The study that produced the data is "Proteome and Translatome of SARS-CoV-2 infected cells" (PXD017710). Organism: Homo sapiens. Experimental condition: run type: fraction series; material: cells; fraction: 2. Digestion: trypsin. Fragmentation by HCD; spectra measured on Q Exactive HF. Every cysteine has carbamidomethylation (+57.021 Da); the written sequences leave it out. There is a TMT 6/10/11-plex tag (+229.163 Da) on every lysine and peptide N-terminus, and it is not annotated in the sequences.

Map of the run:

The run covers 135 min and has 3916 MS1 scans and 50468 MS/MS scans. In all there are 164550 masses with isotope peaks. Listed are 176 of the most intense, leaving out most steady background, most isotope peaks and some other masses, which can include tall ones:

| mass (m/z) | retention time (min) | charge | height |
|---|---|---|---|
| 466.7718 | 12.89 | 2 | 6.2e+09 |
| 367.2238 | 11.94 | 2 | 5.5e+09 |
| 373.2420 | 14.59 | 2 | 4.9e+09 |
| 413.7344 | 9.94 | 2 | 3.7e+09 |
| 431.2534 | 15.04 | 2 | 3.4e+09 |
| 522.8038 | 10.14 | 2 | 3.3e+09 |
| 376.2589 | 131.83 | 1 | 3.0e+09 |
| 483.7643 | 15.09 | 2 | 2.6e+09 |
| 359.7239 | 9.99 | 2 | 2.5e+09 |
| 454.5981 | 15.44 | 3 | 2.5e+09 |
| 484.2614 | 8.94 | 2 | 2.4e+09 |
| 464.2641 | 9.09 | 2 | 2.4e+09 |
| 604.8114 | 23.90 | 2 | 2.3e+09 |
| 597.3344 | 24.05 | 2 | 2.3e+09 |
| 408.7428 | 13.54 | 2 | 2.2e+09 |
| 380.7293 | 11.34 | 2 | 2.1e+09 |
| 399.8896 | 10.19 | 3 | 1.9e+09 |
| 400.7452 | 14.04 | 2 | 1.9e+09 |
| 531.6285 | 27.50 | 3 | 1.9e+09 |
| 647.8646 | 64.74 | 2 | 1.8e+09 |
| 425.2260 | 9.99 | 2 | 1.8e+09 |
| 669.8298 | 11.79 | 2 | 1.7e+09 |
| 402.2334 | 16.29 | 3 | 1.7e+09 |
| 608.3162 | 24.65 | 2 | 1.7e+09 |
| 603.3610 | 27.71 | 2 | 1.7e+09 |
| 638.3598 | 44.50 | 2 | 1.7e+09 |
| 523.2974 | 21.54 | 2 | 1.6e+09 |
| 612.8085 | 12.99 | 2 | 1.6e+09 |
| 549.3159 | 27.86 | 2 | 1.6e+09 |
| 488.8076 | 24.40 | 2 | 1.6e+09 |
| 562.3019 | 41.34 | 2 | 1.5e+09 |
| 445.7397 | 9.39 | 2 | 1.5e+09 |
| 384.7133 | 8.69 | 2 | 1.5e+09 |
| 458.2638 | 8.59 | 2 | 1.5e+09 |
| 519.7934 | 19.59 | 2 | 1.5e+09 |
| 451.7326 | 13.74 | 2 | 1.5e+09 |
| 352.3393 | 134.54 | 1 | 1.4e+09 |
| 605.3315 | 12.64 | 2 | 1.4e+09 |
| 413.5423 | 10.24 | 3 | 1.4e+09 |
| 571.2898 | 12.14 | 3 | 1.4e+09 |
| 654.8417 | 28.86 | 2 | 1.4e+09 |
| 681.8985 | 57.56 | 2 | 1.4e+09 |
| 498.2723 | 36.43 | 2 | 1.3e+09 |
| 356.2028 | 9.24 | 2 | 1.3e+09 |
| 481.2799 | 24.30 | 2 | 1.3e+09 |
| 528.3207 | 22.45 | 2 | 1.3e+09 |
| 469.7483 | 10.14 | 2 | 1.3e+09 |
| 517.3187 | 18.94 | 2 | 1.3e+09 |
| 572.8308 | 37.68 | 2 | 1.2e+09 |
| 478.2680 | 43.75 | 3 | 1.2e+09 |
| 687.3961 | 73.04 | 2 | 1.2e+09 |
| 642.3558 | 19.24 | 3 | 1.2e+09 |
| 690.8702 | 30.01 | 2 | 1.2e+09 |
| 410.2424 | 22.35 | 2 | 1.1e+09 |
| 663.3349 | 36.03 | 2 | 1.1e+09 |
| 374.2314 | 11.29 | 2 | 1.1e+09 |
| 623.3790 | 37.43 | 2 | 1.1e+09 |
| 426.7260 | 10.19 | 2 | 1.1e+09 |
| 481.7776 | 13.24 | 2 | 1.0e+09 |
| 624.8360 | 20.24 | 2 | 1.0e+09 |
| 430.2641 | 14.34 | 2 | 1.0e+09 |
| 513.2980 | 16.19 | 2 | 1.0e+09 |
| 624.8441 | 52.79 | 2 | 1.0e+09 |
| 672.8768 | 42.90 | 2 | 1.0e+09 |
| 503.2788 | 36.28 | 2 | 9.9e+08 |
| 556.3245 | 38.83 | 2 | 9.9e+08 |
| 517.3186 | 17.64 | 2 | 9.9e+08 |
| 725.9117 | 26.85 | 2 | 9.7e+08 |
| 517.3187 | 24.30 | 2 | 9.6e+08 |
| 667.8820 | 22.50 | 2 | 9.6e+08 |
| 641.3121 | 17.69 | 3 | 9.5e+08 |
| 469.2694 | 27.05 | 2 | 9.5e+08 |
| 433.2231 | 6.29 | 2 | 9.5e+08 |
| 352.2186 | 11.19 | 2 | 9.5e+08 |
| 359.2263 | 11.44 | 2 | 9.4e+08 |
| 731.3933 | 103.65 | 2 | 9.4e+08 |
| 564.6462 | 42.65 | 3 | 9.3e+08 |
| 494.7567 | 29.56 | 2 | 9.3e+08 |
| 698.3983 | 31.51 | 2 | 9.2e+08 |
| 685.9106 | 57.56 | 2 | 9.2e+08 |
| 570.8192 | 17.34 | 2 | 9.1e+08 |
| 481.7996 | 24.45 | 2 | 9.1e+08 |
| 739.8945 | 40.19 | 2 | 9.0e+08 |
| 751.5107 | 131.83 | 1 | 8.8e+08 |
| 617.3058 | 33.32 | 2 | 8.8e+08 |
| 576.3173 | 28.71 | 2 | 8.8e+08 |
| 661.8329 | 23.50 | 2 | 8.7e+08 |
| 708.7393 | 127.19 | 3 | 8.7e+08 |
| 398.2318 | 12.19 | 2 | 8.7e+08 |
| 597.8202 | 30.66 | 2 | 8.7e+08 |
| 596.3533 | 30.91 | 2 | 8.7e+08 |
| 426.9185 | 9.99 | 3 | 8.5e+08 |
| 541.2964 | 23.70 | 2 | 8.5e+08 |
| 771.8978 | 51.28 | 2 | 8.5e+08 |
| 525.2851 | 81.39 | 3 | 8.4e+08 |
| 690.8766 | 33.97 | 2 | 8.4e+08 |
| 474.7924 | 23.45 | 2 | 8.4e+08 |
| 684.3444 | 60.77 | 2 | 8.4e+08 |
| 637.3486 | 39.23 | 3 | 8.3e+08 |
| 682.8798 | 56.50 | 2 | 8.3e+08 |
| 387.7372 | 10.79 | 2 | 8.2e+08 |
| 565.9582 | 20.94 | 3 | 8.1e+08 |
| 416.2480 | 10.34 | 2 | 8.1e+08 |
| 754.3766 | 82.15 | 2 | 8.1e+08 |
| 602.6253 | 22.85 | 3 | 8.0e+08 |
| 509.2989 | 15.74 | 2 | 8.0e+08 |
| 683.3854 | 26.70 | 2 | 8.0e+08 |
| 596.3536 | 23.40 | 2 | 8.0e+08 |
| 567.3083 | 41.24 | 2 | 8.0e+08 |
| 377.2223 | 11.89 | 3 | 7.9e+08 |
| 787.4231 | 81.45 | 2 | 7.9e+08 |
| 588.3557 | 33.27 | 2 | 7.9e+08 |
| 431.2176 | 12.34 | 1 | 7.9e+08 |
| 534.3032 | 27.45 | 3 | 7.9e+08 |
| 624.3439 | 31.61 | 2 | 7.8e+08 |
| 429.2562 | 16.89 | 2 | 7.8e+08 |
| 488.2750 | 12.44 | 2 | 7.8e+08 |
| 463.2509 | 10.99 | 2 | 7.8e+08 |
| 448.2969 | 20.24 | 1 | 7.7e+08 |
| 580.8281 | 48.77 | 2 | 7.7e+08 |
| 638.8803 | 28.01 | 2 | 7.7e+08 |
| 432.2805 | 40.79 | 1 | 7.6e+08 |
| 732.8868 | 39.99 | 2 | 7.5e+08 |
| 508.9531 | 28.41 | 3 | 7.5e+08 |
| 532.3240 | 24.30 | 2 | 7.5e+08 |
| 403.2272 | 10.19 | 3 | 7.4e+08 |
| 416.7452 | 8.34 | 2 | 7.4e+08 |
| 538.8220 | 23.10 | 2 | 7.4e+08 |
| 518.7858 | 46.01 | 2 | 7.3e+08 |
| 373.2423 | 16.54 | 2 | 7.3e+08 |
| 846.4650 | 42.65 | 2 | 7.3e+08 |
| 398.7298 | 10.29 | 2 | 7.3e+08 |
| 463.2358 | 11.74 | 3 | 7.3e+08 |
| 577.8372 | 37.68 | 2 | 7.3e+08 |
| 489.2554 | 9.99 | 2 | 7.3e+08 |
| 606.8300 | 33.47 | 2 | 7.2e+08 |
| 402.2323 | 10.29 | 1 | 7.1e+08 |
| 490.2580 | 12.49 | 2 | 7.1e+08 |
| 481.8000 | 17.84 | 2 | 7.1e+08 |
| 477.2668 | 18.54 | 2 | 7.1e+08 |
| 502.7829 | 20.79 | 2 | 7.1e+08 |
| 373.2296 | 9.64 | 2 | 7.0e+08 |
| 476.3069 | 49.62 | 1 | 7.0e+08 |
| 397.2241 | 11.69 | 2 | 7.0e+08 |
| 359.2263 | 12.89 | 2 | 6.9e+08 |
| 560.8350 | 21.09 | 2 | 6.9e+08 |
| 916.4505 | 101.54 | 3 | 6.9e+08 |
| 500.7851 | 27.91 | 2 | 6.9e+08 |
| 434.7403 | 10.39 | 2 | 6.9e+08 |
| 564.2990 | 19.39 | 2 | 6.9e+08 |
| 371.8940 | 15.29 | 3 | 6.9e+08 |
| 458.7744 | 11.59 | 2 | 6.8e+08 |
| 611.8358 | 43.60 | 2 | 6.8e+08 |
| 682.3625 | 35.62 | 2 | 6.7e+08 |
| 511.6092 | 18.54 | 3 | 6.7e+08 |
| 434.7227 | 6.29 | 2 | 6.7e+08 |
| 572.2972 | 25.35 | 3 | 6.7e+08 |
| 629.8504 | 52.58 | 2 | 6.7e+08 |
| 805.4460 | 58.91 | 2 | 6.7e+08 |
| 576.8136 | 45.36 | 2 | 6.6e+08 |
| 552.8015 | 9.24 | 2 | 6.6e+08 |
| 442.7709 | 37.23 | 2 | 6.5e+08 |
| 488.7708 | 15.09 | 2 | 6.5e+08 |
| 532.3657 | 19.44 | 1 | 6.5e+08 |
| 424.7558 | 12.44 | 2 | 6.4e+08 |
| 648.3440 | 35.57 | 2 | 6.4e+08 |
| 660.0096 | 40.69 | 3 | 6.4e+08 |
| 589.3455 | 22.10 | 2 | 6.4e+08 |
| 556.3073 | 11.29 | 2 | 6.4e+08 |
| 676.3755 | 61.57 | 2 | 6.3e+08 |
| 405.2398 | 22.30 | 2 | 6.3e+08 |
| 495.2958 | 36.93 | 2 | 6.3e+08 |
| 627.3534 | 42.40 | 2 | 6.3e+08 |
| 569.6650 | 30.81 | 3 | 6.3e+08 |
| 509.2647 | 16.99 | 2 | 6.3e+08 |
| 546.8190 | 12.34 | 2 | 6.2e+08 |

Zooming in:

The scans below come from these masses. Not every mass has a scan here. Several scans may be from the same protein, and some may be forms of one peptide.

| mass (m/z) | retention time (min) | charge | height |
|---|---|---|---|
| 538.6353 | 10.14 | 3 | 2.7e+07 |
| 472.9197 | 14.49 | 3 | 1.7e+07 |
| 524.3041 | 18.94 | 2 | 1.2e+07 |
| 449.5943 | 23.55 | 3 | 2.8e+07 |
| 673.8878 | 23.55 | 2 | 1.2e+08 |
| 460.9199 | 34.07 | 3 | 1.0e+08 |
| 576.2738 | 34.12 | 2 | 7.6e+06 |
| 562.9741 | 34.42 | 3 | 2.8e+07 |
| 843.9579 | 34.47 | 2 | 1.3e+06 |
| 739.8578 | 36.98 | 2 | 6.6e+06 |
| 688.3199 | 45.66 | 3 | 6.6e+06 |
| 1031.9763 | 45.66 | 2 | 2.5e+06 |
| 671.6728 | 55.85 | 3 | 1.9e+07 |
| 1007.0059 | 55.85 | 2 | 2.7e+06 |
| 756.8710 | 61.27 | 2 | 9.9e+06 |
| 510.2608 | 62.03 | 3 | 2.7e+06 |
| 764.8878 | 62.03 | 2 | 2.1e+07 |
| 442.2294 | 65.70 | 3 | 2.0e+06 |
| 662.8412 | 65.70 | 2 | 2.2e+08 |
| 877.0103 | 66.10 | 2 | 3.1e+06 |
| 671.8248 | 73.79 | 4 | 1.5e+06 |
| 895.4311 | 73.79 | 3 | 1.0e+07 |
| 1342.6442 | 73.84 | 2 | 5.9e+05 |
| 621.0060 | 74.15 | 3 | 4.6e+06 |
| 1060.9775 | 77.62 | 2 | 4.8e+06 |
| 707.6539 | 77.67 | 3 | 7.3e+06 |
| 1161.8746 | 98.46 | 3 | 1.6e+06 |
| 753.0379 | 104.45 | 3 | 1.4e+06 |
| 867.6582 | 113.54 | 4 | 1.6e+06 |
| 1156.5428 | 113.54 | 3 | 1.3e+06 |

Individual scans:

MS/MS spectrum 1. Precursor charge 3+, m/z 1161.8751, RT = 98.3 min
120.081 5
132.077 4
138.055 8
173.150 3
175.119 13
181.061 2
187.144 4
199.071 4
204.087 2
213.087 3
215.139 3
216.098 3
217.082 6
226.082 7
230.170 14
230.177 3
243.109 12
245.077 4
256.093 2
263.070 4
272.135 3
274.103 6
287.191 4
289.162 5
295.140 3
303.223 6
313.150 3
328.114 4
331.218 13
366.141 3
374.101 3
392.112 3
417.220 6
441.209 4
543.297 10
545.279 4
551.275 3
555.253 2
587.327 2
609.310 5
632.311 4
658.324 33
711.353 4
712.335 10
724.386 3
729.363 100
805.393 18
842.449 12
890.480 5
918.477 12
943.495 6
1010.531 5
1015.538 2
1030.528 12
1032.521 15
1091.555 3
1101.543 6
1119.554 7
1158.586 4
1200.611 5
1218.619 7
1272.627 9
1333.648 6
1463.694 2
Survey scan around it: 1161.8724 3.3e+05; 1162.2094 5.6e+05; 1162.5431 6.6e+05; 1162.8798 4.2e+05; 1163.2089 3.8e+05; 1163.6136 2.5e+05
Peak assignments: 175.119 is y1 +R | 289.162 is y2 +N | 417.220 is y3 +Q | 545.279 is y4 +Q | 632.311 is y5 +S | 729.363 is y6 +P | 842.449 is y7 +L | 943.495 is y8 +T | 1030.528 is y9 +S | 1158.586 is y10 +Q | 1272.627 is y11 +N | 331.218 is b1 +T | 543.297 is b3 +PD | 658.324 is b4 +D | 805.393 is b5 +F | 918.477 is b6 +L | 1032.521 is b7 +N | 1119.554 is b8 +S | 1218.619 is b9 +V | 1333.648 is b10 +D | 272.135 is y2-NH3 | 711.353 is y6-H2O | 712.335 is y6-NH3 | 1101.543 is b8-H2O | 1200.611 is b9-H2O | 303.223 is a1 | 890.480 is a6 | 1091.555 is a8 | 187.144 is internal-TI-CO | 199.071 is internal-DT-H2O | 213.087 is internal-PD | 215.139 is internal-TI | 216.098 is internal-QS | 217.082 is internal-DT | 243.109 is internal-NQ | 245.077 is internal-DE | 256.093 is internal-DTG-H2O | 263.070 is internal-M(ox)D | 274.103 is internal-DTG | 295.140 is internal-PSQ-H2O | 313.150 is internal-PSQ | 328.114 is internal-PDD | 374.101 is internal-DEM(ox)-H2O | 392.112 is internal-DEM(ox) | 441.209 is internal-PSQQ | 555.253 is internal-PSQQN | 120.081 is Imm-F | 230.170 is tag ion
Matches:
#1 TPDDFLNSVDEM(ox)DTGDTINQSTLPSQQNR (confidence 0.99)
Protein: Transcriptional coactivator YAP1 (YAP1, P46937)

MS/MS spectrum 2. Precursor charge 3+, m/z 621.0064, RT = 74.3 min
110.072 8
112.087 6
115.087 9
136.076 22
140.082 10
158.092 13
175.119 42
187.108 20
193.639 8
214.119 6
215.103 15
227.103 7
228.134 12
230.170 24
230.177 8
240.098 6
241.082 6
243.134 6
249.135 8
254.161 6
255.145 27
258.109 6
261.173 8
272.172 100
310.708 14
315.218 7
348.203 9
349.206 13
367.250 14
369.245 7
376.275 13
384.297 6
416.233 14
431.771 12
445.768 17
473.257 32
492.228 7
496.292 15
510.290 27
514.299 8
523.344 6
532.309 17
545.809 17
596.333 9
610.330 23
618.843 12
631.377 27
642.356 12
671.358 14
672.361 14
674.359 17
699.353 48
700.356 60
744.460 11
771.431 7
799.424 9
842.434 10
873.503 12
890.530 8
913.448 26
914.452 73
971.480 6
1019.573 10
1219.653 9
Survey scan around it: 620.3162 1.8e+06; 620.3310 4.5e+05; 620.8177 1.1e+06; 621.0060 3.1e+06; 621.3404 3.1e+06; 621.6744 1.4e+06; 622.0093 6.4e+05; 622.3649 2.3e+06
Peak assignments: 175.119 is y1 +R | 272.172 is y2 +P | 514.299 is y4 +LE | 642.356 is y5 +Q | 842.434 is y7 +AE | 971.480 is y8 +E | 193.639 is b1^2 +R | 890.530 is b5 | 445.768 is b5^2 | 1019.573 is b6 +E | 510.290 is b6^2 | 545.809 is b7^2 +A | 1219.653 is b8 +E | 610.330 is b8^2 | 674.359 is b9^2 +Q | 158.092 is y1-NH3 | 254.161 is y2-H2O | 255.145 is y2-NH3 | 496.292 is y4-H2O | 532.309 is b2-NH3 | 631.377 is b3-NH3 | 744.460 is b4-NH3 | 873.503 is b5-NH3 | 227.103 is internal-EP | 240.098 is internal-EQ-H2O | 243.134 is internal-LE | 258.109 is internal-EQ | 112.087 is Imm-R-NH3 | 136.076 is Imm-Y | 230.170 is tag ion
Matches:
#1 RYVLEEAEQLEPR (confidence 0.99)
Protein: Pre-mRNA-splicing factor 38A (PRPF38A, Q8NAV1)

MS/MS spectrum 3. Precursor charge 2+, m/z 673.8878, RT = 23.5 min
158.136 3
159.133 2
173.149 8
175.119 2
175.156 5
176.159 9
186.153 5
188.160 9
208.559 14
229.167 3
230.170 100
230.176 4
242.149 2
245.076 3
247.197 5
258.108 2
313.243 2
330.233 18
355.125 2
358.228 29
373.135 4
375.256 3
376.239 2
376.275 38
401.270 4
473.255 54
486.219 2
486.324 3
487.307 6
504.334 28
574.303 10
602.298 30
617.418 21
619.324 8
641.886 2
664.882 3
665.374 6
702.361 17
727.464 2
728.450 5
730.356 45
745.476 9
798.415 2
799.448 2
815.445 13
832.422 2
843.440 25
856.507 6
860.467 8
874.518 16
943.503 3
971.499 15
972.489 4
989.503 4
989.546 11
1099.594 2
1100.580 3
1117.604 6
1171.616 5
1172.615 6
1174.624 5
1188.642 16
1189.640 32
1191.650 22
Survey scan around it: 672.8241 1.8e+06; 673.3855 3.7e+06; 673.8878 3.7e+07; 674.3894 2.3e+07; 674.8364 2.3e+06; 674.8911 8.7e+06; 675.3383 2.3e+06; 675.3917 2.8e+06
Peak assignments: 376.275 is y1 +K | 504.334 is y2 +Q | 617.418 is y3 +L | 745.476 is y4 +Q | 874.518 is y5 +E | 989.546 is y6 +D | 358.228 is b1 +Q | 473.255 is b2 +D | 602.298 is b3 +E | 730.356 is b4 +Q | 843.440 is b5 +L | 971.499 is b6 +Q | 486.324 is y2-H2O | 487.307 is y2-NH3 | 727.464 is y4-H2O | 728.450 is y4-NH3 | 856.507 is y5-H2O | 330.233 is a1 | 574.303 is a3 | 702.361 is a4 | 815.445 is a5 | 943.503 is a6 | 664.882 is prec-H2O^2 | 665.374 is prec-NH3^2 | 242.149 is internal-QL | 245.076 is internal-DE | 258.108 is internal-EQ | 355.125 is internal-DEQ-H2O | 373.135 is internal-DEQ | 486.219 is internal-DEQL | 230.170 is tag ion
Matches:
#1 QDEQLQK (confidence 0.99)
Protein: Clathrin light chain A (CLTA, P09496)

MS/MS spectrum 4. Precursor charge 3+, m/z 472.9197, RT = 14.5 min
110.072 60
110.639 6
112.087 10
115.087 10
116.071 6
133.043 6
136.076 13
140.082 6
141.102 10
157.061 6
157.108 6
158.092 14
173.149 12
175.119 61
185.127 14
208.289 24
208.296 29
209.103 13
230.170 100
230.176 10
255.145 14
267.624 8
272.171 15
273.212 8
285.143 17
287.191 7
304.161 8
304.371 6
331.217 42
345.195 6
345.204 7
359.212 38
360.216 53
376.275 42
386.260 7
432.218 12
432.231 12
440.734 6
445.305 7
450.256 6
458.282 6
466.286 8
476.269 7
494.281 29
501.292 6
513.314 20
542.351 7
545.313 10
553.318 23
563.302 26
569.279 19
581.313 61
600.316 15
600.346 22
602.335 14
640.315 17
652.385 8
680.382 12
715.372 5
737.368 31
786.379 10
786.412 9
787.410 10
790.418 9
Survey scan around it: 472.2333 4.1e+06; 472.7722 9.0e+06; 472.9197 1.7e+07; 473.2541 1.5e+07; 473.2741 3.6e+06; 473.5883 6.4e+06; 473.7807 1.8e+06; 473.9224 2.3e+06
Peak assignments: 175.119 is y1 +R | 304.161 is y2 +E | 432.218 is y3 +Q | 569.279 is y4 +H | 285.143 is y4^2 | 640.315 is y5 +A | 737.368 is y6 +P | 331.217 is b1 +T | 494.281 is b2 +Y | 581.313 is b3 +S | 680.382 is b4 +V | 157.108 is y1-H2O | 158.092 is y1-NH3 | 476.269 is b2-H2O | 563.302 is b3-H2O | 466.286 is a2 | 553.318 is a3 | 652.385 is a4 | 209.103 is internal-AH | 110.072 is Imm-H | 112.087 is Imm-R-NH3 | 136.076 is Imm-Y | 230.170 is tag ion
Matches:
#1 TYSVPAHQER (confidence 0.99)
Protein: Holocytochrome c-type synthase (HCCS, P53701)

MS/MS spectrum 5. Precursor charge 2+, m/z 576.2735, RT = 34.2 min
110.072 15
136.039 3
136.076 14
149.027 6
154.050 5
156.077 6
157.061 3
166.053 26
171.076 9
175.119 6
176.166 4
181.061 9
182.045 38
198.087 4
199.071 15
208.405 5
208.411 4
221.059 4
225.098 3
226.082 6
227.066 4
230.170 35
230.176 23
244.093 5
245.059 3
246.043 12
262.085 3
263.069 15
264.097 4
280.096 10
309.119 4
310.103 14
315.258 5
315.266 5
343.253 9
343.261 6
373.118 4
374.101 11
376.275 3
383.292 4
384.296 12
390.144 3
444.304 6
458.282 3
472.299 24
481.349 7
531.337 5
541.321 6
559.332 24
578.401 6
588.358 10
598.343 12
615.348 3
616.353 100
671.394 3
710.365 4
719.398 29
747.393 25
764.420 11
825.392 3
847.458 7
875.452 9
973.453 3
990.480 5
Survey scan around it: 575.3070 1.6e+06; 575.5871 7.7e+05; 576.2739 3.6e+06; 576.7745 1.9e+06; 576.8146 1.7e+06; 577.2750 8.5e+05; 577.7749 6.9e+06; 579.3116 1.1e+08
Peak assignments: no ion series assigned
Matches: not identified

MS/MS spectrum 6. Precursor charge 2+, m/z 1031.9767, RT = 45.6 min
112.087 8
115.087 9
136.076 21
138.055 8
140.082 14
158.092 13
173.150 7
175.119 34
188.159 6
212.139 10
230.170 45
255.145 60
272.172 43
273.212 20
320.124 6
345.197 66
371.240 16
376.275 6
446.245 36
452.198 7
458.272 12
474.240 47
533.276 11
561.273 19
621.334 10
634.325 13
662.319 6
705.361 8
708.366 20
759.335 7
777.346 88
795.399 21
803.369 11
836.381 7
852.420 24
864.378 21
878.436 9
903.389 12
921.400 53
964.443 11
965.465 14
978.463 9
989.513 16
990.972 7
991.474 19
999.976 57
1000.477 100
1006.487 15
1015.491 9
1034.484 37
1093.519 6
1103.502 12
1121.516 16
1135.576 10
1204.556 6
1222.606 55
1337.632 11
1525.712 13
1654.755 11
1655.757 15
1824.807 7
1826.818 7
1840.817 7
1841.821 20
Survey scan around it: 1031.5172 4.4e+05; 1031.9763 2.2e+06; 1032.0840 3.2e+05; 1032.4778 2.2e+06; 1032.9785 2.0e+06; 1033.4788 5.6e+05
Peak assignments: 175.119 is y1 +R | 272.172 is y2 +P | 371.240 is y3 +V | 458.272 is y4 +S | 621.334 is y5 +Y | 708.366 is y6 +S | 795.399 is y7 +S | 345.197 is b1 +D | 474.240 is b2 +E | 561.273 is b3 +S | 662.319 is b4 +T | 777.346 is b5 +D | 864.378 is b6 +S | 921.400 is b7 +G | 1034.484 is b8 +L | 1121.516 is b9 +S | 158.092 is y1-NH3 | 255.145 is y2-NH3 | 878.436 is y8-CH4SO | 965.465 is y9-CH4SO | 1135.576 is y11-CH4SO | 1222.606 is y12-CH4SO | 1337.632 is y13-CH4SO | 1525.712 is y15-CH4SO | 1654.755 is y16-CH4SO | 759.335 is b5-H2O | 903.389 is b7-H2O | 1103.502 is b9-H2O | 1204.556 is b10-CH4SO | 446.245 is a2 | 533.276 is a3 | 634.325 is a4 | 836.381 is a6 | 1006.487 is a8 | 1093.519 is a9 | 999.976 is prec-CH4SO^2 | 112.087 is Imm-R-NH3 | 136.076 is Imm-Y | 230.170 is tag ion | 1000.477 is prec-CH4SO^2 M+1 | 1655.757 is y16-CH4SO M+1
Matches:
#1 DESTDSGLSM(ox)SSYSVPR (confidence 0.99)
Protein: Transcriptional coactivator YAP1 (YAP1, P46937)

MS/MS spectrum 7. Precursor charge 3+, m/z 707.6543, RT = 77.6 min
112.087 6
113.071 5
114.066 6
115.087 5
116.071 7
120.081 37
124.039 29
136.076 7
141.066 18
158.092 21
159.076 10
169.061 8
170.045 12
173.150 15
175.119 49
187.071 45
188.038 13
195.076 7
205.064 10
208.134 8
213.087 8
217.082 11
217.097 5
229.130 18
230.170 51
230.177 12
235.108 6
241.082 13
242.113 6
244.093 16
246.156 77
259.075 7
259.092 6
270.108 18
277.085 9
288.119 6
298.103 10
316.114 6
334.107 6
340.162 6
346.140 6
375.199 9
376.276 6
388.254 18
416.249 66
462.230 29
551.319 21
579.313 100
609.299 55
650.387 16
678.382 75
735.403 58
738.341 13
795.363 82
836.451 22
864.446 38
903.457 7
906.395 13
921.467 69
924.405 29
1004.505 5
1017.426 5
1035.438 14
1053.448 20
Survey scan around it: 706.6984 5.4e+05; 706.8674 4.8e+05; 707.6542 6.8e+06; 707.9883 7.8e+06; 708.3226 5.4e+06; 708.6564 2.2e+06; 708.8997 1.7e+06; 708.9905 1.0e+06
Peak assignments: 175.119 is y1 +R | 246.156 is y2 +A | 375.199 is y3 +E | 462.230 is y4 +S | 609.299 is y5 +F | 738.341 is y6 +E | 795.363 is y7 +G | 924.405 is y8 +E | 1053.448 is y9 +E | 416.249 is b1 +W | 579.313 is b2 +Y | 678.382 is b3 +V | 735.403 is b4 +G | 864.446 is b5 +E | 921.467 is b6 +G | 158.092 is y1-NH3 | 229.130 is y2-NH3 | 906.395 is y8-H2O | 1035.438 is y9-H2O | 903.457 is b6-H2O | 1004.505 is b7-CH4SO | 388.254 is a1 | 551.319 is a2 | 650.387 is a3 | 836.451 is a5 | 159.076 is internal-GE-CO | 169.061 is internal-GE-H2O | 187.071 is internal-GE | 205.064 is internal-GM(ox) | 217.082 is internal-SE | 217.097 is internal-FS-H2O | 235.108 is internal-FS | 241.082 is internal-EE-H2O | 244.093 is internal-GEG | 259.075 is internal-M(ox)E-H2O | 259.092 is internal-EE | 270.108 is internal-SEA-H2O | 277.085 is internal-M(ox)E | 288.119 is internal-SEA | 298.103 is internal-EEG-H2O | 316.114 is internal-EEG | 334.107 is internal-EGM(ox) | 112.087 is Imm-R-NH3 | 120.081 is Imm-F | 136.076 is Imm-Y | 230.170 is tag ion
Matches:
#1 WYVGEGM(ox)EEGEFSEAR (confidence 0.99)
Protein: Tubulin alpha-1A chain (TUBA1A, Q71U36) (or a close relative)

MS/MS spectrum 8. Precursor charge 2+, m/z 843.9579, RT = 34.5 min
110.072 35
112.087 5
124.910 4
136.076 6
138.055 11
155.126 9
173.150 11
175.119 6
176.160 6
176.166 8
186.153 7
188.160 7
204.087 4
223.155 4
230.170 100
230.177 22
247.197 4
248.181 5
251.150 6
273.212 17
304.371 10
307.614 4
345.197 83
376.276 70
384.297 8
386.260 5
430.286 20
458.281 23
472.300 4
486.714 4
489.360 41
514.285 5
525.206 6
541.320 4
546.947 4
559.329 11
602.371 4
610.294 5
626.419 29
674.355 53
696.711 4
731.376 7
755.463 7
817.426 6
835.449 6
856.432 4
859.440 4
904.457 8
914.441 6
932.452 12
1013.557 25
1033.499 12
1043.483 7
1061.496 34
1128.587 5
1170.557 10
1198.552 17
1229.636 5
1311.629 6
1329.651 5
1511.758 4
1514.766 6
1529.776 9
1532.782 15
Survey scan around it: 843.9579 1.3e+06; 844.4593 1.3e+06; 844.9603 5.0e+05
Peak assignments: 376.276 is y1 +K | 489.360 is y2 +L | 626.419 is y3 +H | 755.463 is y4 +E | 1013.557 is y7 +GNS | 1128.587 is y8 +D | 1229.636 is y9 +T | 345.197 is b1 +D | 458.281 is b2 +I | 559.329 is b3 +T | 674.355 is b4 +D | 731.376 is b5 +G | 932.452 is b7 +NS | 1061.496 is b8 +E | 1198.552 is b9 +H | 1311.629 is b10 +L | 541.320 is b3-H2O | 914.441 is b7-H2O | 1043.483 is b8-H2O | 430.286 is a2 | 904.457 is a7 | 1033.499 is a8 | 1170.557 is a9 | 835.449 is prec-NH3^2 | 223.155 is internal-HL-CO | 251.150 is internal-HL | 110.072 is Imm-H | 230.170 is tag ion
Matches:
#1 DITDGNSEHLK (confidence 0.99)
Protein: Vesicular integral-membrane protein VIP36 (LMAN2, Q12907)

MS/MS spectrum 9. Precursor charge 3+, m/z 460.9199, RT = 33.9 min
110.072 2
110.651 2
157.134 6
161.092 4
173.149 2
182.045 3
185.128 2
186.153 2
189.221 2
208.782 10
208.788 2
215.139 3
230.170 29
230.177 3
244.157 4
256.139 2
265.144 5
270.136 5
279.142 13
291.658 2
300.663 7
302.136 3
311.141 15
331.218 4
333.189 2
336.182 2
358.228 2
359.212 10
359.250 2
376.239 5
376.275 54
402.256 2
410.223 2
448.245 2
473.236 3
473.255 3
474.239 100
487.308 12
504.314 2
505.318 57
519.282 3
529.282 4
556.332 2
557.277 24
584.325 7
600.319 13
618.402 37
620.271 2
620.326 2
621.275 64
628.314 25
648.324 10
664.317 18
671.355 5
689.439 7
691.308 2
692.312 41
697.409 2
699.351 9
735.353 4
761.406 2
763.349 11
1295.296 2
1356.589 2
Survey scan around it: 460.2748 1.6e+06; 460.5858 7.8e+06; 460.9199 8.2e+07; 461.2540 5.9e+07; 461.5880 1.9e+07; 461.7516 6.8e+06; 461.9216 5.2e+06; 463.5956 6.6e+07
Peak assignments: 376.275 is y1 +K | 505.318 is y2 +E | 618.402 is y3 +L | 689.439 is y4 +A | 359.212 is b1 +E | 474.239 is b2 +D | 621.275 is b3 +M(ox) | 692.312 is b4 +A | 763.349 is b5 +A | 359.250 is y1-NH3 | 487.308 is y2-H2O | 244.157 is y2-H2O^2 | 557.277 is b3-CH4SO | 628.314 is b4-CH4SO | 699.351 is b5-CH4SO | 331.218 is a1 | 664.317 is a4 | 735.353 is a5 | 157.134 is internal-AL-CO | 185.128 is internal-AL | 230.170 is tag ion
Matches:
#1 EDM(ox)AALEK (confidence 0.99)
Protein: Tubulin alpha-1A chain (TUBA1A, Q71U36) (or a close relative)

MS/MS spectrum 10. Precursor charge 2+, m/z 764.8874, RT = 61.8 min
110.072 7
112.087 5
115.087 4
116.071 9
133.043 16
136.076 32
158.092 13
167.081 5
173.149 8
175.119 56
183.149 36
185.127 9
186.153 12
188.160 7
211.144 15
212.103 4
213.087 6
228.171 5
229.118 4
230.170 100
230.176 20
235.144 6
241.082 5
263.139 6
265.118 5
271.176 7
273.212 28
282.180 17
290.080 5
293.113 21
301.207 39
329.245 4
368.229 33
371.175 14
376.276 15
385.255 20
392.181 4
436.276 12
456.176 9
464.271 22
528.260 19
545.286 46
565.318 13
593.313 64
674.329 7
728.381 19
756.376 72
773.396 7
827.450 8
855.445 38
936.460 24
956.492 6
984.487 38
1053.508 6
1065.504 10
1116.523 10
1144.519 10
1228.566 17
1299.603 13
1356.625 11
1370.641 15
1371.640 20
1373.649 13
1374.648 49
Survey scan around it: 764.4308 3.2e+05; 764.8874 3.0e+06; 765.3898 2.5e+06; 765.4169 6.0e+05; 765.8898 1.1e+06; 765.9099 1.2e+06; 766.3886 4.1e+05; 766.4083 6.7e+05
Peak assignments: 175.119 is y1 +R | 385.255 is y3 +PI | 545.286 is y4 +C | 674.329 is y5 +E | 773.396 is y6 +V | 936.460 is y7 +Y | 1065.504 is y8 +E | 1228.566 is y9 +Y | 301.207 is b1 +A | 464.271 is b2 +Y | 593.313 is b3 +E | 756.376 is b4 +Y | 855.445 is b5 +V | 984.487 is b6 +E | 1144.519 is b7 +C | 158.092 is y1-NH3 | 271.176 is y2-NH3 | 368.229 is y3-NH3 | 528.260 is y4-NH3 | 273.212 is a1 | 436.276 is a2 | 565.318 is a3 | 728.381 is a4 | 827.450 is a5 | 956.492 is a6 | 1116.523 is a7 | 183.149 is internal-PI-CO | 211.144 is internal-PI | 229.118 is internal-VE | 235.144 is internal-YV-CO | 263.139 is internal-YV | 265.118 is internal-YE-CO | 290.080 is internal-EC | 293.113 is internal-YE | 371.175 is internal-CPI | 392.181 is internal-EYV | 456.176 is internal-YEY | 112.087 is Imm-R-NH3 | 133.043 is Imm-C(cam) | 136.076 is Imm-Y | 230.170 is tag ion
Matches:
#1 AYEYVECPIR (confidence 0.99)
Protein: Holocytochrome c-type synthase (HCCS, P53701)

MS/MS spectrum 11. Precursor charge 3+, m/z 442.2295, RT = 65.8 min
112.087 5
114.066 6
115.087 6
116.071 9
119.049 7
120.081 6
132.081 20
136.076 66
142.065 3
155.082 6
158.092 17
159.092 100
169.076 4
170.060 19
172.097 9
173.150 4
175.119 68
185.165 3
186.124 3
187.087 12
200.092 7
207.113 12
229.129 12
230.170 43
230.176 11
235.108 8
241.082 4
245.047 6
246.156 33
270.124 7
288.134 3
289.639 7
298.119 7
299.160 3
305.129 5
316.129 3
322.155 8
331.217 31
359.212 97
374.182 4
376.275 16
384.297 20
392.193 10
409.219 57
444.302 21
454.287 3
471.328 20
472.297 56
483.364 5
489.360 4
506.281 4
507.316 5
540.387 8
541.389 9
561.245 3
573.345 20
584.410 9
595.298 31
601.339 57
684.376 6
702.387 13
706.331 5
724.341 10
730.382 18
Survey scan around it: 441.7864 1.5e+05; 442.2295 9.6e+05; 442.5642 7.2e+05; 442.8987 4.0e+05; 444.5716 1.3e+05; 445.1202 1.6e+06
Peak assignments: 175.119 is y1 +R | 246.156 is y2 +A | 409.219 is y3 +Y | 595.298 is y4 +W | 724.341 is y5 +E | 359.212 is b1 +E | 472.297 is b2 +L | 601.339 is b3 +E | 730.382 is b4 +E | 158.092 is y1-NH3 | 229.129 is y2-NH3 | 392.193 is y3-NH3 | 289.639 is y4-NH3^2 | 706.331 is y5-H2O | 454.287 is b2-H2O | 331.217 is a1 | 444.302 is a2 | 573.345 is a3 | 702.387 is a4 | 207.113 is internal-YA-CO | 235.108 is internal-YA | 288.134 is internal-EW-CO | 298.119 is internal-EW-H2O | 316.129 is internal-EW | 112.087 is Imm-R-NH3 | 136.076 is Imm-Y | 159.092 is Imm-W | 230.170 is tag ion
Matches:
#1 ELEEWYAR (confidence 0.99)
Protein: Clathrin light chain A (CLTA, P09496)

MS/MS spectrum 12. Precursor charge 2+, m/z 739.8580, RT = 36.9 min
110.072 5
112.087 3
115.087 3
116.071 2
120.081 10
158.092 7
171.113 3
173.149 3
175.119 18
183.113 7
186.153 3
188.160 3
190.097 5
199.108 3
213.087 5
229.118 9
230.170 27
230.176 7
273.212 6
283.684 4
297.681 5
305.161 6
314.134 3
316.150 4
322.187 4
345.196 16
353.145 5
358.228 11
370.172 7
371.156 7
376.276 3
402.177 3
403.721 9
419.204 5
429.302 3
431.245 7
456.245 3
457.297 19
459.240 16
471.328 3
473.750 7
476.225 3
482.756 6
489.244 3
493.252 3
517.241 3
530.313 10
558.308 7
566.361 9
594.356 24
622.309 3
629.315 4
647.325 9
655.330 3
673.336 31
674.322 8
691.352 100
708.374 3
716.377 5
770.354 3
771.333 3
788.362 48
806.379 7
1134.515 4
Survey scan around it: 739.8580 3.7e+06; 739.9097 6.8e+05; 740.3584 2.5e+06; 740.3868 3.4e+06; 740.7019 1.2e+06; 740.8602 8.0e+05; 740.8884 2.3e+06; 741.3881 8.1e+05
Peak assignments: 175.119 is y1 +R | 322.187 is y2 +F | 493.252 is y4 +GN | 691.352 is y6 +PT | 806.379 is y7 +D | 1134.515 is y10 +NVD | 345.196 is b1 +D | 459.240 is b2 +N | 558.308 is b3 +V | 673.336 is b4 +D | 788.362 is b5 +D | 158.092 is y1-NH3 | 305.161 is y2-NH3 | 419.204 is y3-NH3 | 476.225 is y4-NH3 | 674.322 is y6-NH3 | 655.330 is b4-H2O | 770.354 is b5-H2O | 771.333 is b5-NH3 | 431.245 is a2 | 530.313 is a3 | 171.113 is internal-PT-CO | 199.108 is internal-PT | 213.087 is internal-DP | 314.134 is internal-DPT | 370.172 is internal-PTGN | 371.156 is internal-DPTG | 517.241 is internal-PTGNF | 112.087 is Imm-R-NH3 | 120.081 is Imm-F | 230.170 is tag ion
Matches:
#1 DNVDDPTGNFR (confidence 0.99)
Protein: Vesicular integral-membrane protein VIP36 (LMAN2, Q12907)

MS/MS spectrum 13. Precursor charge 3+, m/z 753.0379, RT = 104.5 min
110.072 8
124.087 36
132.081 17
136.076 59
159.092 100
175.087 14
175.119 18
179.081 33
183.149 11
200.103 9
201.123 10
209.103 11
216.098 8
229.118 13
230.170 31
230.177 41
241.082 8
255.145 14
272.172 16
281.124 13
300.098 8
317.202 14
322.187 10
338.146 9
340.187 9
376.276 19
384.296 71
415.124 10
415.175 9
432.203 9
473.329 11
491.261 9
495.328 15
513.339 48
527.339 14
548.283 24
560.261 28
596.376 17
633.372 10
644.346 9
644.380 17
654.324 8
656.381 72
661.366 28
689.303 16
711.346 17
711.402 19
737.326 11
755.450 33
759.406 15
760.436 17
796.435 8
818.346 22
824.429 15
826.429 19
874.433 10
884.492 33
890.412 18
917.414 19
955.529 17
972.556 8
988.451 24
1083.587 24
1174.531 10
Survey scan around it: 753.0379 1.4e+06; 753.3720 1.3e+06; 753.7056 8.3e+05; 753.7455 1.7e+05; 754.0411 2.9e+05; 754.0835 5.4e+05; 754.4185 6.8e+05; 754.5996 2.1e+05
Peak assignments: 175.119 is y1 +R | 272.172 is y2 +P | 432.203 is y3 +C | 560.261 is y5 +GA | 689.303 is y6 +E | 818.346 is y7 +E | 917.414 is y8 +V | 988.451 is y9 +A | 1174.531 is y10 +W | 317.202 is b1 +S | 527.339 is b3 +PL | 656.381 is b4 +E | 755.450 is b5 +V | 884.492 is b6 +E | 955.529 is b7 +A | 1083.587 is b8 +Q | 255.145 is y2-NH3 | 415.175 is y3-NH3 | 340.187 is internal-PLE | 159.092 is Imm-W | 230.170 is tag ion
Matches:
#1 SPLEVEAQWAVEEGACPR (confidence 0.90)
Protein: Taperin (TPRN, Q4KMQ1)

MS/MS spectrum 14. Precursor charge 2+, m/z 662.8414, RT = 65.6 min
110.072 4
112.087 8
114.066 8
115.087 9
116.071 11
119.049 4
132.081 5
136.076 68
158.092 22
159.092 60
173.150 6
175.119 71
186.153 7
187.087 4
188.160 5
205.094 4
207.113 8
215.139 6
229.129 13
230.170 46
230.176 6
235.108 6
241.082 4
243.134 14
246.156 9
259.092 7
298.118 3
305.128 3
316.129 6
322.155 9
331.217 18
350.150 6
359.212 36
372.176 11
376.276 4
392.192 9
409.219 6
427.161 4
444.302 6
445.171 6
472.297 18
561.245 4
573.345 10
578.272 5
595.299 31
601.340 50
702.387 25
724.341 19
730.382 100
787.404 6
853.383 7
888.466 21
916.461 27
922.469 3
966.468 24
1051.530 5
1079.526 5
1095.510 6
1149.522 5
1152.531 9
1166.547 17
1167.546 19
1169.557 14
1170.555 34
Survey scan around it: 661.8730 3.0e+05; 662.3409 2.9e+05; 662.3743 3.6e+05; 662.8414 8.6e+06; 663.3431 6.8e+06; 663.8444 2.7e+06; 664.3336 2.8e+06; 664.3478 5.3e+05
The same neutral mass as scan 11, at another charge and at about the same time. Recurring here: that scan's b2, b3, b4, y1, y2, y3, y4 and y5.
Peak assignments: 175.119 is y1 +R | 246.156 is y2 +A | 409.219 is y3 +Y | 595.299 is y4 +W | 724.341 is y5 +E | 853.383 is y6 +E | 966.468 is y7 +L | 359.212 is b1 +E | 472.297 is b2 +L | 601.340 is b3 +E | 730.382 is b4 +E | 916.461 is b5 +W | 1079.526 is b6 +Y | 158.092 is y1-NH3 | 229.129 is y2-NH3 | 392.192 is y3-NH3 | 578.272 is y4-NH3 | 331.217 is a1 | 444.302 is a2 | 573.345 is a3 | 702.387 is a4 | 888.466 is a5 | 1051.530 is a6 | 207.113 is internal-YA-CO | 215.139 is internal-LE-CO | 235.108 is internal-YA | 241.082 is internal-EE-H2O | 243.134 is internal-LE | 259.092 is internal-EE | 298.118 is internal-EW-H2O | 316.129 is internal-EW | 322.155 is internal-WY-CO | 350.150 is internal-WY | 372.176 is internal-LEE | 427.161 is internal-EEW-H2O | 445.171 is internal-EEW | 112.087 is Imm-R-NH3 | 136.076 is Imm-Y | 159.092 is Imm-W | 230.170 is tag ion
Matches:
#1 ELEEWYAR (confidence 0.99)
Protein: Clathrin light chain A (CLTA, P09496)

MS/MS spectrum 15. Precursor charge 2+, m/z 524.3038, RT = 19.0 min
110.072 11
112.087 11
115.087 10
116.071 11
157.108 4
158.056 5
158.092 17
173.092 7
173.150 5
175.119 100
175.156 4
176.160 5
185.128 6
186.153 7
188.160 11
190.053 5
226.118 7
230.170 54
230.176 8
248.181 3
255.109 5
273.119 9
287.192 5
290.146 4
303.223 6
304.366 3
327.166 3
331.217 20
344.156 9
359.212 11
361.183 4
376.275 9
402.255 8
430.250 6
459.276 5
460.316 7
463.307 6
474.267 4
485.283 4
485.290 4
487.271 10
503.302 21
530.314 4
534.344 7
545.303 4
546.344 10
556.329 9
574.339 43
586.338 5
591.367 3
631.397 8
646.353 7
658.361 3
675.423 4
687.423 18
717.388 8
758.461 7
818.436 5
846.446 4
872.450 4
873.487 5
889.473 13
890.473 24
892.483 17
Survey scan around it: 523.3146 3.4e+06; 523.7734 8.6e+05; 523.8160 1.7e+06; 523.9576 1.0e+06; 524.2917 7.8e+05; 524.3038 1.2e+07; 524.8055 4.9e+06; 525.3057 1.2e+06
Peak assignments: 175.119 is y1 +R | 290.146 is y2 +D | 361.183 is y3 +A | 474.267 is y4 +L | 545.303 is y5 +A | 646.353 is y6 +T | 717.388 is y7 +A | 331.217 is b1 +T | 402.255 is b2 +A | 503.302 is b3 +T | 574.339 is b4 +A | 687.423 is b5 +L | 758.461 is b6 +A | 873.487 is b7 +D | 157.108 is y1-H2O | 158.092 is y1-NH3 | 273.119 is y2-NH3 | 344.156 is y3-NH3 | 485.290 is b3-H2O | 556.329 is b4-H2O | 303.223 is a1 | 546.344 is a4 | 173.092 is internal-AT | 185.128 is internal-AL | 112.087 is Imm-R-NH3 | 230.170 is tag ion
Matches:
#1 TATALADR (confidence 0.99)
Protein: Taperin (TPRN, Q4KMQ1)

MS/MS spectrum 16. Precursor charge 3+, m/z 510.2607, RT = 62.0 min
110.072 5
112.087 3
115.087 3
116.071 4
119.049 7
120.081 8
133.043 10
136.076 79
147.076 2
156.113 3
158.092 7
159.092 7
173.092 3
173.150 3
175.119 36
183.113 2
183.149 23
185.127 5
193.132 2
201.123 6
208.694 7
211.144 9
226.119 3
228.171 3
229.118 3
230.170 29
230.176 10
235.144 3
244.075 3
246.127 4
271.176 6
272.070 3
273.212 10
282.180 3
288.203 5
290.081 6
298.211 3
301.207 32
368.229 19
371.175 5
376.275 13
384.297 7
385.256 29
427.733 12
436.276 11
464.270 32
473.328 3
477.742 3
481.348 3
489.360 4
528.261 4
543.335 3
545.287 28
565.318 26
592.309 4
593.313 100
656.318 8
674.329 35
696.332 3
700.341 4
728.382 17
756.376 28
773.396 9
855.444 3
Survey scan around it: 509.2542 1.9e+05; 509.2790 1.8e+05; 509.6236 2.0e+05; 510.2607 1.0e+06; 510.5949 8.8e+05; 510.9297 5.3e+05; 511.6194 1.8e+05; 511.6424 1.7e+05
Same neutral mass as scan 10, at another charge and at about the same time. Recurring here: scan 10's b3, b4, b5, y1, y3, y4, y5 and y6.
Peak assignments: 175.119 is y1 +R | 288.203 is y2 +I | 385.256 is y3 +P | 193.132 is y3^2 | 545.287 is y4 +C | 674.329 is y5 +E | 773.396 is y6 +V | 301.207 is b1 +A | 464.270 is b2 +Y | 593.313 is b3 +E | 756.376 is b4 +Y | 855.444 is b5 +V | 158.092 is y1-NH3 | 271.176 is y2-NH3 | 368.229 is y3-NH3 | 528.261 is y4-NH3 | 656.318 is y5-H2O | 273.212 is a1 | 436.276 is a2 | 565.318 is a3 | 728.382 is a4 | 183.149 is internal-PI-CO | 201.123 is internal-VE-CO | 211.144 is internal-PI | 229.118 is internal-VE | 272.070 is internal-EC-H2O | 290.081 is internal-EC | 371.175 is internal-CPI | 112.087 is Imm-R-NH3 | 133.043 is Imm-C(cam) | 136.076 is Imm-Y | 230.170 is tag ion
Matches:
#1 AYEYVECPIR (confidence 0.99)
Protein: Holocytochrome c-type synthase (HCCS, P53701)

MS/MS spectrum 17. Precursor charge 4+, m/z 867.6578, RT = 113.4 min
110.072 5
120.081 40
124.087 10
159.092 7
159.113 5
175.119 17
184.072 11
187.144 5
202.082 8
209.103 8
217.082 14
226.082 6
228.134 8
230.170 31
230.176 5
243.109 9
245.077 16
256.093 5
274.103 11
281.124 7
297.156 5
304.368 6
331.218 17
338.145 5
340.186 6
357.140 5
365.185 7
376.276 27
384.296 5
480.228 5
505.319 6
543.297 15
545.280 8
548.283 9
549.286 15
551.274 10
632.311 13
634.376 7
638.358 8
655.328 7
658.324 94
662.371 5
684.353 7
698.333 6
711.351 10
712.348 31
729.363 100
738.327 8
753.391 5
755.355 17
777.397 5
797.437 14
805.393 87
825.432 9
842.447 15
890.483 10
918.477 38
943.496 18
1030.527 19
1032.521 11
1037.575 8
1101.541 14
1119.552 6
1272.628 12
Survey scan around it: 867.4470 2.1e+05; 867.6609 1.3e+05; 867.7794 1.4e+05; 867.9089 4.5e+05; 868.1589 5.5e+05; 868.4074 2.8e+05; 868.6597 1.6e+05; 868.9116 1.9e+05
Against scan 1, the neutral mass is about 16.00 Da lighter. The peaks in common include that scan's y1, y4, y5, y6, y7, y8, y9 and y11.
Peak assignments: 175.119 is y1 +R | 545.280 is y4 +QQN | 632.311 is y5 +S | 729.363 is y6 +P | 365.185 is y6^2 | 842.447 is y7 +L | 943.496 is y8 +T | 1030.527 is y9 +S | 1272.628 is y11 +NQ | 331.218 is b1 +T | 543.297 is b3 +PD | 658.324 is b4 +D | 805.393 is b5 +F | 918.477 is b6 +L | 1032.521 is b7 +N | 1119.552 is b8 +S | 711.351 is y6-H2O | 684.353 is y12-H2O^2 | 1101.541 is b8-H2O | 777.397 is a5 | 890.483 is a6 | 184.072 is internal-NS-H2O | 202.082 is internal-NS | 217.082 is internal-DT | 228.134 is internal-LN | 243.109 is internal-NQ | 245.077 is internal-DE | 256.093 is internal-DTG-H2O | 274.103 is internal-DTG | 120.081 is Imm-F | 230.170 is tag ion
Matches:
#1 TPDDFLNSVDEMDTGDTINQSTLPSQQNR (confidence 0.99)
Protein: Transcriptional coactivator YAP1 (YAP1, P46937)

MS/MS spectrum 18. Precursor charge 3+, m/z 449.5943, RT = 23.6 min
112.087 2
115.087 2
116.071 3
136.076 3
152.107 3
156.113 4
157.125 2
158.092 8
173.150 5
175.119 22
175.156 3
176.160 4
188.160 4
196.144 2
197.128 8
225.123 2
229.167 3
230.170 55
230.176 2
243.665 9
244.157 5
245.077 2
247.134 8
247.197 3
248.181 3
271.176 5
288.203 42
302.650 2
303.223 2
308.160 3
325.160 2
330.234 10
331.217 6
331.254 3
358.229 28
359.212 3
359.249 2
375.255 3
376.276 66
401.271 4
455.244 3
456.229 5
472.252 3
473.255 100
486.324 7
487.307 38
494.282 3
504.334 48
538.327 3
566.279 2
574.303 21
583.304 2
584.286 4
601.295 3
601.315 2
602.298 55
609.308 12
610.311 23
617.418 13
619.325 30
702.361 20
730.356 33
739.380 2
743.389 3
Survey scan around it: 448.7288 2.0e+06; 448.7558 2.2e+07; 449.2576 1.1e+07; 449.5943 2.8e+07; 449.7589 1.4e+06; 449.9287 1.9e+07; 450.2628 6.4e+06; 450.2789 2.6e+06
The same neutral mass as scan 3, at another charge and at about the same time. The peaks in common include that scan's b1, b2, b3, b4, y1, y2 and y3.
Peak assignments: 376.276 is y1 +K | 504.334 is y2 +Q | 617.418 is y3 +L | 358.229 is b1 +Q | 473.255 is b2 +D | 602.298 is b3 +E | 730.356 is b4 +Q | 359.249 is y1-NH3 | 486.324 is y2-H2O | 487.307 is y2-NH3 | 244.157 is y2-NH3^2 | 455.244 is b2-H2O | 456.229 is b2-NH3 | 584.286 is b3-H2O | 330.234 is a1 | 574.303 is a3 | 702.361 is a4 | 245.077 is internal-DE | 230.170 is tag ion
Matches:
#1 QDEQLQK (confidence 0.99)
Protein: Clathrin light chain A (CLTA, P09496)

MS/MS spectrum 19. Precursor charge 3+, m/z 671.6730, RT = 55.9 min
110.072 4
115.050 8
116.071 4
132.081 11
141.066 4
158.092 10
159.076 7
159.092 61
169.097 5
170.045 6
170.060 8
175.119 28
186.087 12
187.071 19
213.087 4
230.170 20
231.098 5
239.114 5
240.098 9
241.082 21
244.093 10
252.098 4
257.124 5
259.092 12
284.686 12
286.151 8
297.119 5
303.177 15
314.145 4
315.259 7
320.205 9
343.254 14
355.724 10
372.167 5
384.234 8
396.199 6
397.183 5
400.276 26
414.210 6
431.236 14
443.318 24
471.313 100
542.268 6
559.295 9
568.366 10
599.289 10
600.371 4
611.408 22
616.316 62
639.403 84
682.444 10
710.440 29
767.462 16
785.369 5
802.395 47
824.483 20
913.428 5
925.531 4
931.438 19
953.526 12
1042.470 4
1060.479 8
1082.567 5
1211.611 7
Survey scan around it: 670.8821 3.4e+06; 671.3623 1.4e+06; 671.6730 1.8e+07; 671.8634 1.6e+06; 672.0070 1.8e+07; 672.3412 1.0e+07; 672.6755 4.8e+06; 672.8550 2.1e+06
Peak assignments: 175.119 is y1 +R | 303.177 is y2 +Q | 431.236 is y3 +Q | 559.295 is y4 +Q | 616.316 is y5 +G | 802.395 is y6 +W | 931.438 is y7 +E | 1060.479 is y8 +E | 343.254 is b1 +L | 400.276 is b2 +G | 471.313 is b3 +A | 568.366 is b4 +P | 639.403 is b5 +A | 710.440 is b6 +A | 767.462 is b7 +G | 824.483 is b8 +G | 953.526 is b9 +E | 1082.567 is b10 +E | 1211.611 is b11 +E | 158.092 is y1-NH3 | 286.151 is y2-NH3 | 414.210 is y3-NH3 | 542.268 is y4-NH3 | 599.289 is y5-NH3 | 785.369 is y6-NH3 | 913.428 is y7-H2O | 1042.470 is y8-H2O | 315.259 is a1 | 443.318 is a3 | 611.408 is a5 | 682.444 is a6 | 925.531 is a9 | 115.050 is internal-GG | 159.076 is internal-GE-CO | 169.097 is internal-AP | 186.087 is internal-GQ | 187.071 is internal-GE | 231.098 is internal-EE-CO | 241.082 is internal-EE-H2O | 244.093 is internal-GGE | 257.124 is internal-QQ | 259.092 is internal-EE | 314.145 is internal-GQQ | 372.167 is internal-WGQ | 159.092 is Imm-W | 230.170 is tag ion
Matches:
#1 LGAPAAGGEEEWGQQQR (confidence 0.99)
Protein: Protein HEXIM1 (HEXIM1, O94992)

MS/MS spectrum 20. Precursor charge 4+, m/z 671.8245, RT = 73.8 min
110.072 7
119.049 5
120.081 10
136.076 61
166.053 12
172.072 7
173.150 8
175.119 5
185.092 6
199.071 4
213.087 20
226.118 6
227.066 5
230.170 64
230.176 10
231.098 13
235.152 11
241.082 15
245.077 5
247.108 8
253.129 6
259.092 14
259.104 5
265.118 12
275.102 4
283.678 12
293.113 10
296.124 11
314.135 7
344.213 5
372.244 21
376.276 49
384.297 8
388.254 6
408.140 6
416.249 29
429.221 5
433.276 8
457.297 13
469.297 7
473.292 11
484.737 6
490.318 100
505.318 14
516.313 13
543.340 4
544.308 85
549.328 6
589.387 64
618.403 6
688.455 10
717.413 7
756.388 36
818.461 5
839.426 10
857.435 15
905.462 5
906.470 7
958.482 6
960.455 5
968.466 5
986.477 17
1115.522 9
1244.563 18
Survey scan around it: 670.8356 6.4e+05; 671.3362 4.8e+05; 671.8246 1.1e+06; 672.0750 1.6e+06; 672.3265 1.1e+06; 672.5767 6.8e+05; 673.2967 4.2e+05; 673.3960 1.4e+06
Peak assignments: 376.276 is y1 +K | 490.318 is y2 +N | 589.387 is y3 +V | 688.455 is y4 +V | 416.249 is b1 +W | 544.308 is b2 +Q | 756.388 is b4 +PD | 857.435 is b5 +T | 986.477 is b6 +E | 1115.522 is b7 +E | 1244.563 is b8 +E | 473.292 is y2-NH3 | 839.426 is b5-H2O | 968.466 is b6-H2O | 388.254 is a1 | 516.313 is a2 | 958.482 is a6 | 172.072 is internal-GN | 185.092 is internal-PD-CO | 213.087 is internal-PD | 226.118 is internal-QP | 227.066 is internal-ED-H2O | 231.098 is internal-TE | 241.082 is internal-EE-H2O | 245.077 is internal-ED | 259.092 is internal-EE | 259.104 is internal-SGN | 265.118 is internal-EY-CO | 275.102 is internal-EY-H2O | 293.113 is internal-EY | 296.124 is internal-PDT-H2O | 314.135 is internal-PDT | 408.140 is internal-YED | 136.076 is Imm-Y | 230.170 is tag ion
Matches:
#1 WQPDTEEEYEDSSGNVVNK (confidence 0.99)
Protein: Splicing factor 3A subunit 3 (SF3A3, Q12874)

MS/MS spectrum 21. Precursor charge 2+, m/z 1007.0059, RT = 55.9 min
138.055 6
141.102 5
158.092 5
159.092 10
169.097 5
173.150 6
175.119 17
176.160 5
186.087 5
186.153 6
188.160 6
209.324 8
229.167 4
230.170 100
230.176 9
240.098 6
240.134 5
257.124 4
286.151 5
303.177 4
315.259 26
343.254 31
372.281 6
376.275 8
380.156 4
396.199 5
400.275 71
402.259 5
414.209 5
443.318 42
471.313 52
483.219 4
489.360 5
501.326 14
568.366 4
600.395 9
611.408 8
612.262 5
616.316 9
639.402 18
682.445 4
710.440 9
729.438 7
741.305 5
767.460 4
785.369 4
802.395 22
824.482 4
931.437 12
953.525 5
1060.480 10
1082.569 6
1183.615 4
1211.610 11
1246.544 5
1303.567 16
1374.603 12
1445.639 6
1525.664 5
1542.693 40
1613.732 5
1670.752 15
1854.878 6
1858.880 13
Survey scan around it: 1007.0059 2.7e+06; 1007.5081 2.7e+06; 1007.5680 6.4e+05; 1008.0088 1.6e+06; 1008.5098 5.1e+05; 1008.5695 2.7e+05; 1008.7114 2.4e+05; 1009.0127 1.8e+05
Same neutral mass as scan 19, in a different charge state and at about the same time. The peaks in common include scan 19's b10, b11, y1, y2, y5, y6, y7 and y8.
Peak assignments: 175.119 is y1 +R | 303.177 is y2 +Q | 616.316 is y5 +GQQ | 802.395 is y6 +W | 931.437 is y7 +E | 1060.480 is y8 +E | 1246.544 is y10 +GE | 1303.567 is y11 +G | 1374.603 is y12 +A | 1445.639 is y13 +A | 1542.693 is y14 +P | 1613.732 is y15 +A | 1670.752 is y16 +G | 343.254 is b1 +L | 400.275 is b2 +G | 471.313 is b3 +A | 568.366 is b4 +P | 639.402 is b5 +A | 710.440 is b6 +A | 767.460 is b7 +G | 824.482 is b8 +G | 953.525 is b9 +E | 1082.569 is b10 +E | 1211.610 is b11 +E | 158.092 is y1-NH3 | 286.151 is y2-NH3 | 414.209 is y3-NH3 | 785.369 is y6-NH3 | 1525.664 is y14-NH3 | 315.259 is a1 | 372.281 is a2 | 443.318 is a3 | 611.408 is a5 | 682.445 is a6 | 1183.615 is a11 | 141.102 is internal-AP-CO | 169.097 is internal-AP | 186.087 is internal-GQ | 240.134 is internal-APA | 257.124 is internal-QQ | 483.219 is internal-PAAGGE | 159.092 is Imm-W | 230.170 is tag ion
Matches:
#1 LGAPAAGGEEEWGQQQR (confidence 0.99)
Protein: Protein HEXIM1 (HEXIM1, O94992)

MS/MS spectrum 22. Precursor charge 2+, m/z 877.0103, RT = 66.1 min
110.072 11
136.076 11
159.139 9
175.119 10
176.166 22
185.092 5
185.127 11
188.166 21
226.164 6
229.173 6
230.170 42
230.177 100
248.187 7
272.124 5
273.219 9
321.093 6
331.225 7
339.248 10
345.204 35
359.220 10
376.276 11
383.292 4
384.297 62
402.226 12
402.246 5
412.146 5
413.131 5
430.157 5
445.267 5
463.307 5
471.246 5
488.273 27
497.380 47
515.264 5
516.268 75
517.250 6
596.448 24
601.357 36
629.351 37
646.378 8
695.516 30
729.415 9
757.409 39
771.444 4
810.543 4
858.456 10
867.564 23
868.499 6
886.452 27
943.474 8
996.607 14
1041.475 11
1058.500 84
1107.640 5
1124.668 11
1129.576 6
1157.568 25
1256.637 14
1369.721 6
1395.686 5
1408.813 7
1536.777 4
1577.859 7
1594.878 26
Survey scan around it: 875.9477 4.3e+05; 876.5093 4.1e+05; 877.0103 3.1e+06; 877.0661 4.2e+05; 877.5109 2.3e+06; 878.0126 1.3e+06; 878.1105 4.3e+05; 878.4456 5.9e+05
Peak assignments: no ion series assigned
Matches: no peptide assigned

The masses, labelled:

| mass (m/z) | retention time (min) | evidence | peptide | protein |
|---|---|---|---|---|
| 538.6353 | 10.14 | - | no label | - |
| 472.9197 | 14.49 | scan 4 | TYSVPAHQER | HCCS |
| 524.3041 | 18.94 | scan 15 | TATALADR | TPRN |
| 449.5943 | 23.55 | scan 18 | QDEQLQK | CLTA |
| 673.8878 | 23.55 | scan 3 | QDEQLQK | CLTA |
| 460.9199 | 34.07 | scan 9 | EDM(ox)AALEK | TUBA1A (or a close relative) |
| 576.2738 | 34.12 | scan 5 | no label | - |
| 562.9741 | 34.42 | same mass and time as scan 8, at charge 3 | DITDGNSEHLK | LMAN2 |
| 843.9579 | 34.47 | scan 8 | DITDGNSEHLK | LMAN2 |
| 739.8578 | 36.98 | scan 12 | DNVDDPTGNFR | LMAN2 |
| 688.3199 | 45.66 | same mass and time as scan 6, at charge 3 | DESTDSGLSM(ox)SSYSVPR | YAP1 |
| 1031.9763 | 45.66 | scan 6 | DESTDSGLSM(ox)SSYSVPR | YAP1 |
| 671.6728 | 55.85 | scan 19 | LGAPAAGGEEEWGQQQR | HEXIM1 |
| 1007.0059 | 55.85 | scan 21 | LGAPAAGGEEEWGQQQR | HEXIM1 |
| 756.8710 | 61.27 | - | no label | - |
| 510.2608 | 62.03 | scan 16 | AYEYVECPIR | HCCS |
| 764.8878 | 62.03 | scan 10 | AYEYVECPIR | HCCS |
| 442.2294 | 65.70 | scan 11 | ELEEWYAR | CLTA |
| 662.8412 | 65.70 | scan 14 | ELEEWYAR | CLTA |
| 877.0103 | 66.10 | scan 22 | no label | - |
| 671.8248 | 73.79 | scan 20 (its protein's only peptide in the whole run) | WQPDTEEEYEDSSGNVVNK | SF3A3 (rests on one peptide) |
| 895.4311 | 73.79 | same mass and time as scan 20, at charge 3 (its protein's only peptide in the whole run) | WQPDTEEEYEDSSGNVVNK | SF3A3 (rests on one peptide) |
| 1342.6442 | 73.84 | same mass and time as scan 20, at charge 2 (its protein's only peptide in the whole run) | WQPDTEEEYEDSSGNVVNK | SF3A3 (rests on one peptide) |
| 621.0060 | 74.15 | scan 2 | RYVLEEAEQLEPR | PRPF38A |
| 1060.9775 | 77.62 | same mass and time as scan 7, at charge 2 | WYVGEGM(ox)EEGEFSEAR | TUBA1A (or a close relative) |
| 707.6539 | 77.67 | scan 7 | WYVGEGM(ox)EEGEFSEAR | TUBA1A (or a close relative) |
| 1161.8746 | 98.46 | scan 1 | TPDDFLNSVDEM(ox)DTGDTINQSTLPSQQNR | YAP1 |
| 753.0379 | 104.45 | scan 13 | SPLEVEAQWAVEEGACPR | TPRN |
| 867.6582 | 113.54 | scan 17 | TPDDFLNSVDEMDTGDTINQSTLPSQQNR | YAP1 |
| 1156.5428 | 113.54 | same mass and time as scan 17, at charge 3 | TPDDFLNSVDEMDTGDTINQSTLPSQQNR | YAP1 |

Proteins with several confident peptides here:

- Scans 1, 6 and 17: 2 peptides of Transcriptional coactivator YAP1 (YAP1, P46937). These scans cover residues 395-440 of its 504 residues.
- Scans 3, 11, 14 and 18: 2 peptides of Clathrin light chain A (CLTA, P09496). These scans cover residues 142-156 of its 248 residues.
- Scans 4, 10 and 16: 2 peptides of Holocytochrome c-type synthase (HCCS, P53701). These scans cover residues 50-69 of its 268 residues.
- Scans 7 and 9: 2 peptides of Tubulin alpha-1A chain (TUBA1A, Q71U36). These scans cover residues 407-430 of its 451 residues. Each could also come from a close relative.
- Scans 8 and 12: 2 peptides of Vesicular integral-membrane protein VIP36 (LMAN2, Q12907). These scans cover residues 45-55 and 304-314 of its 356 residues.
- Scans 13 and 15: 2 peptides of Taperin (TPRN, Q4KMQ1). These scans cover residues 384-409 of its 711 residues.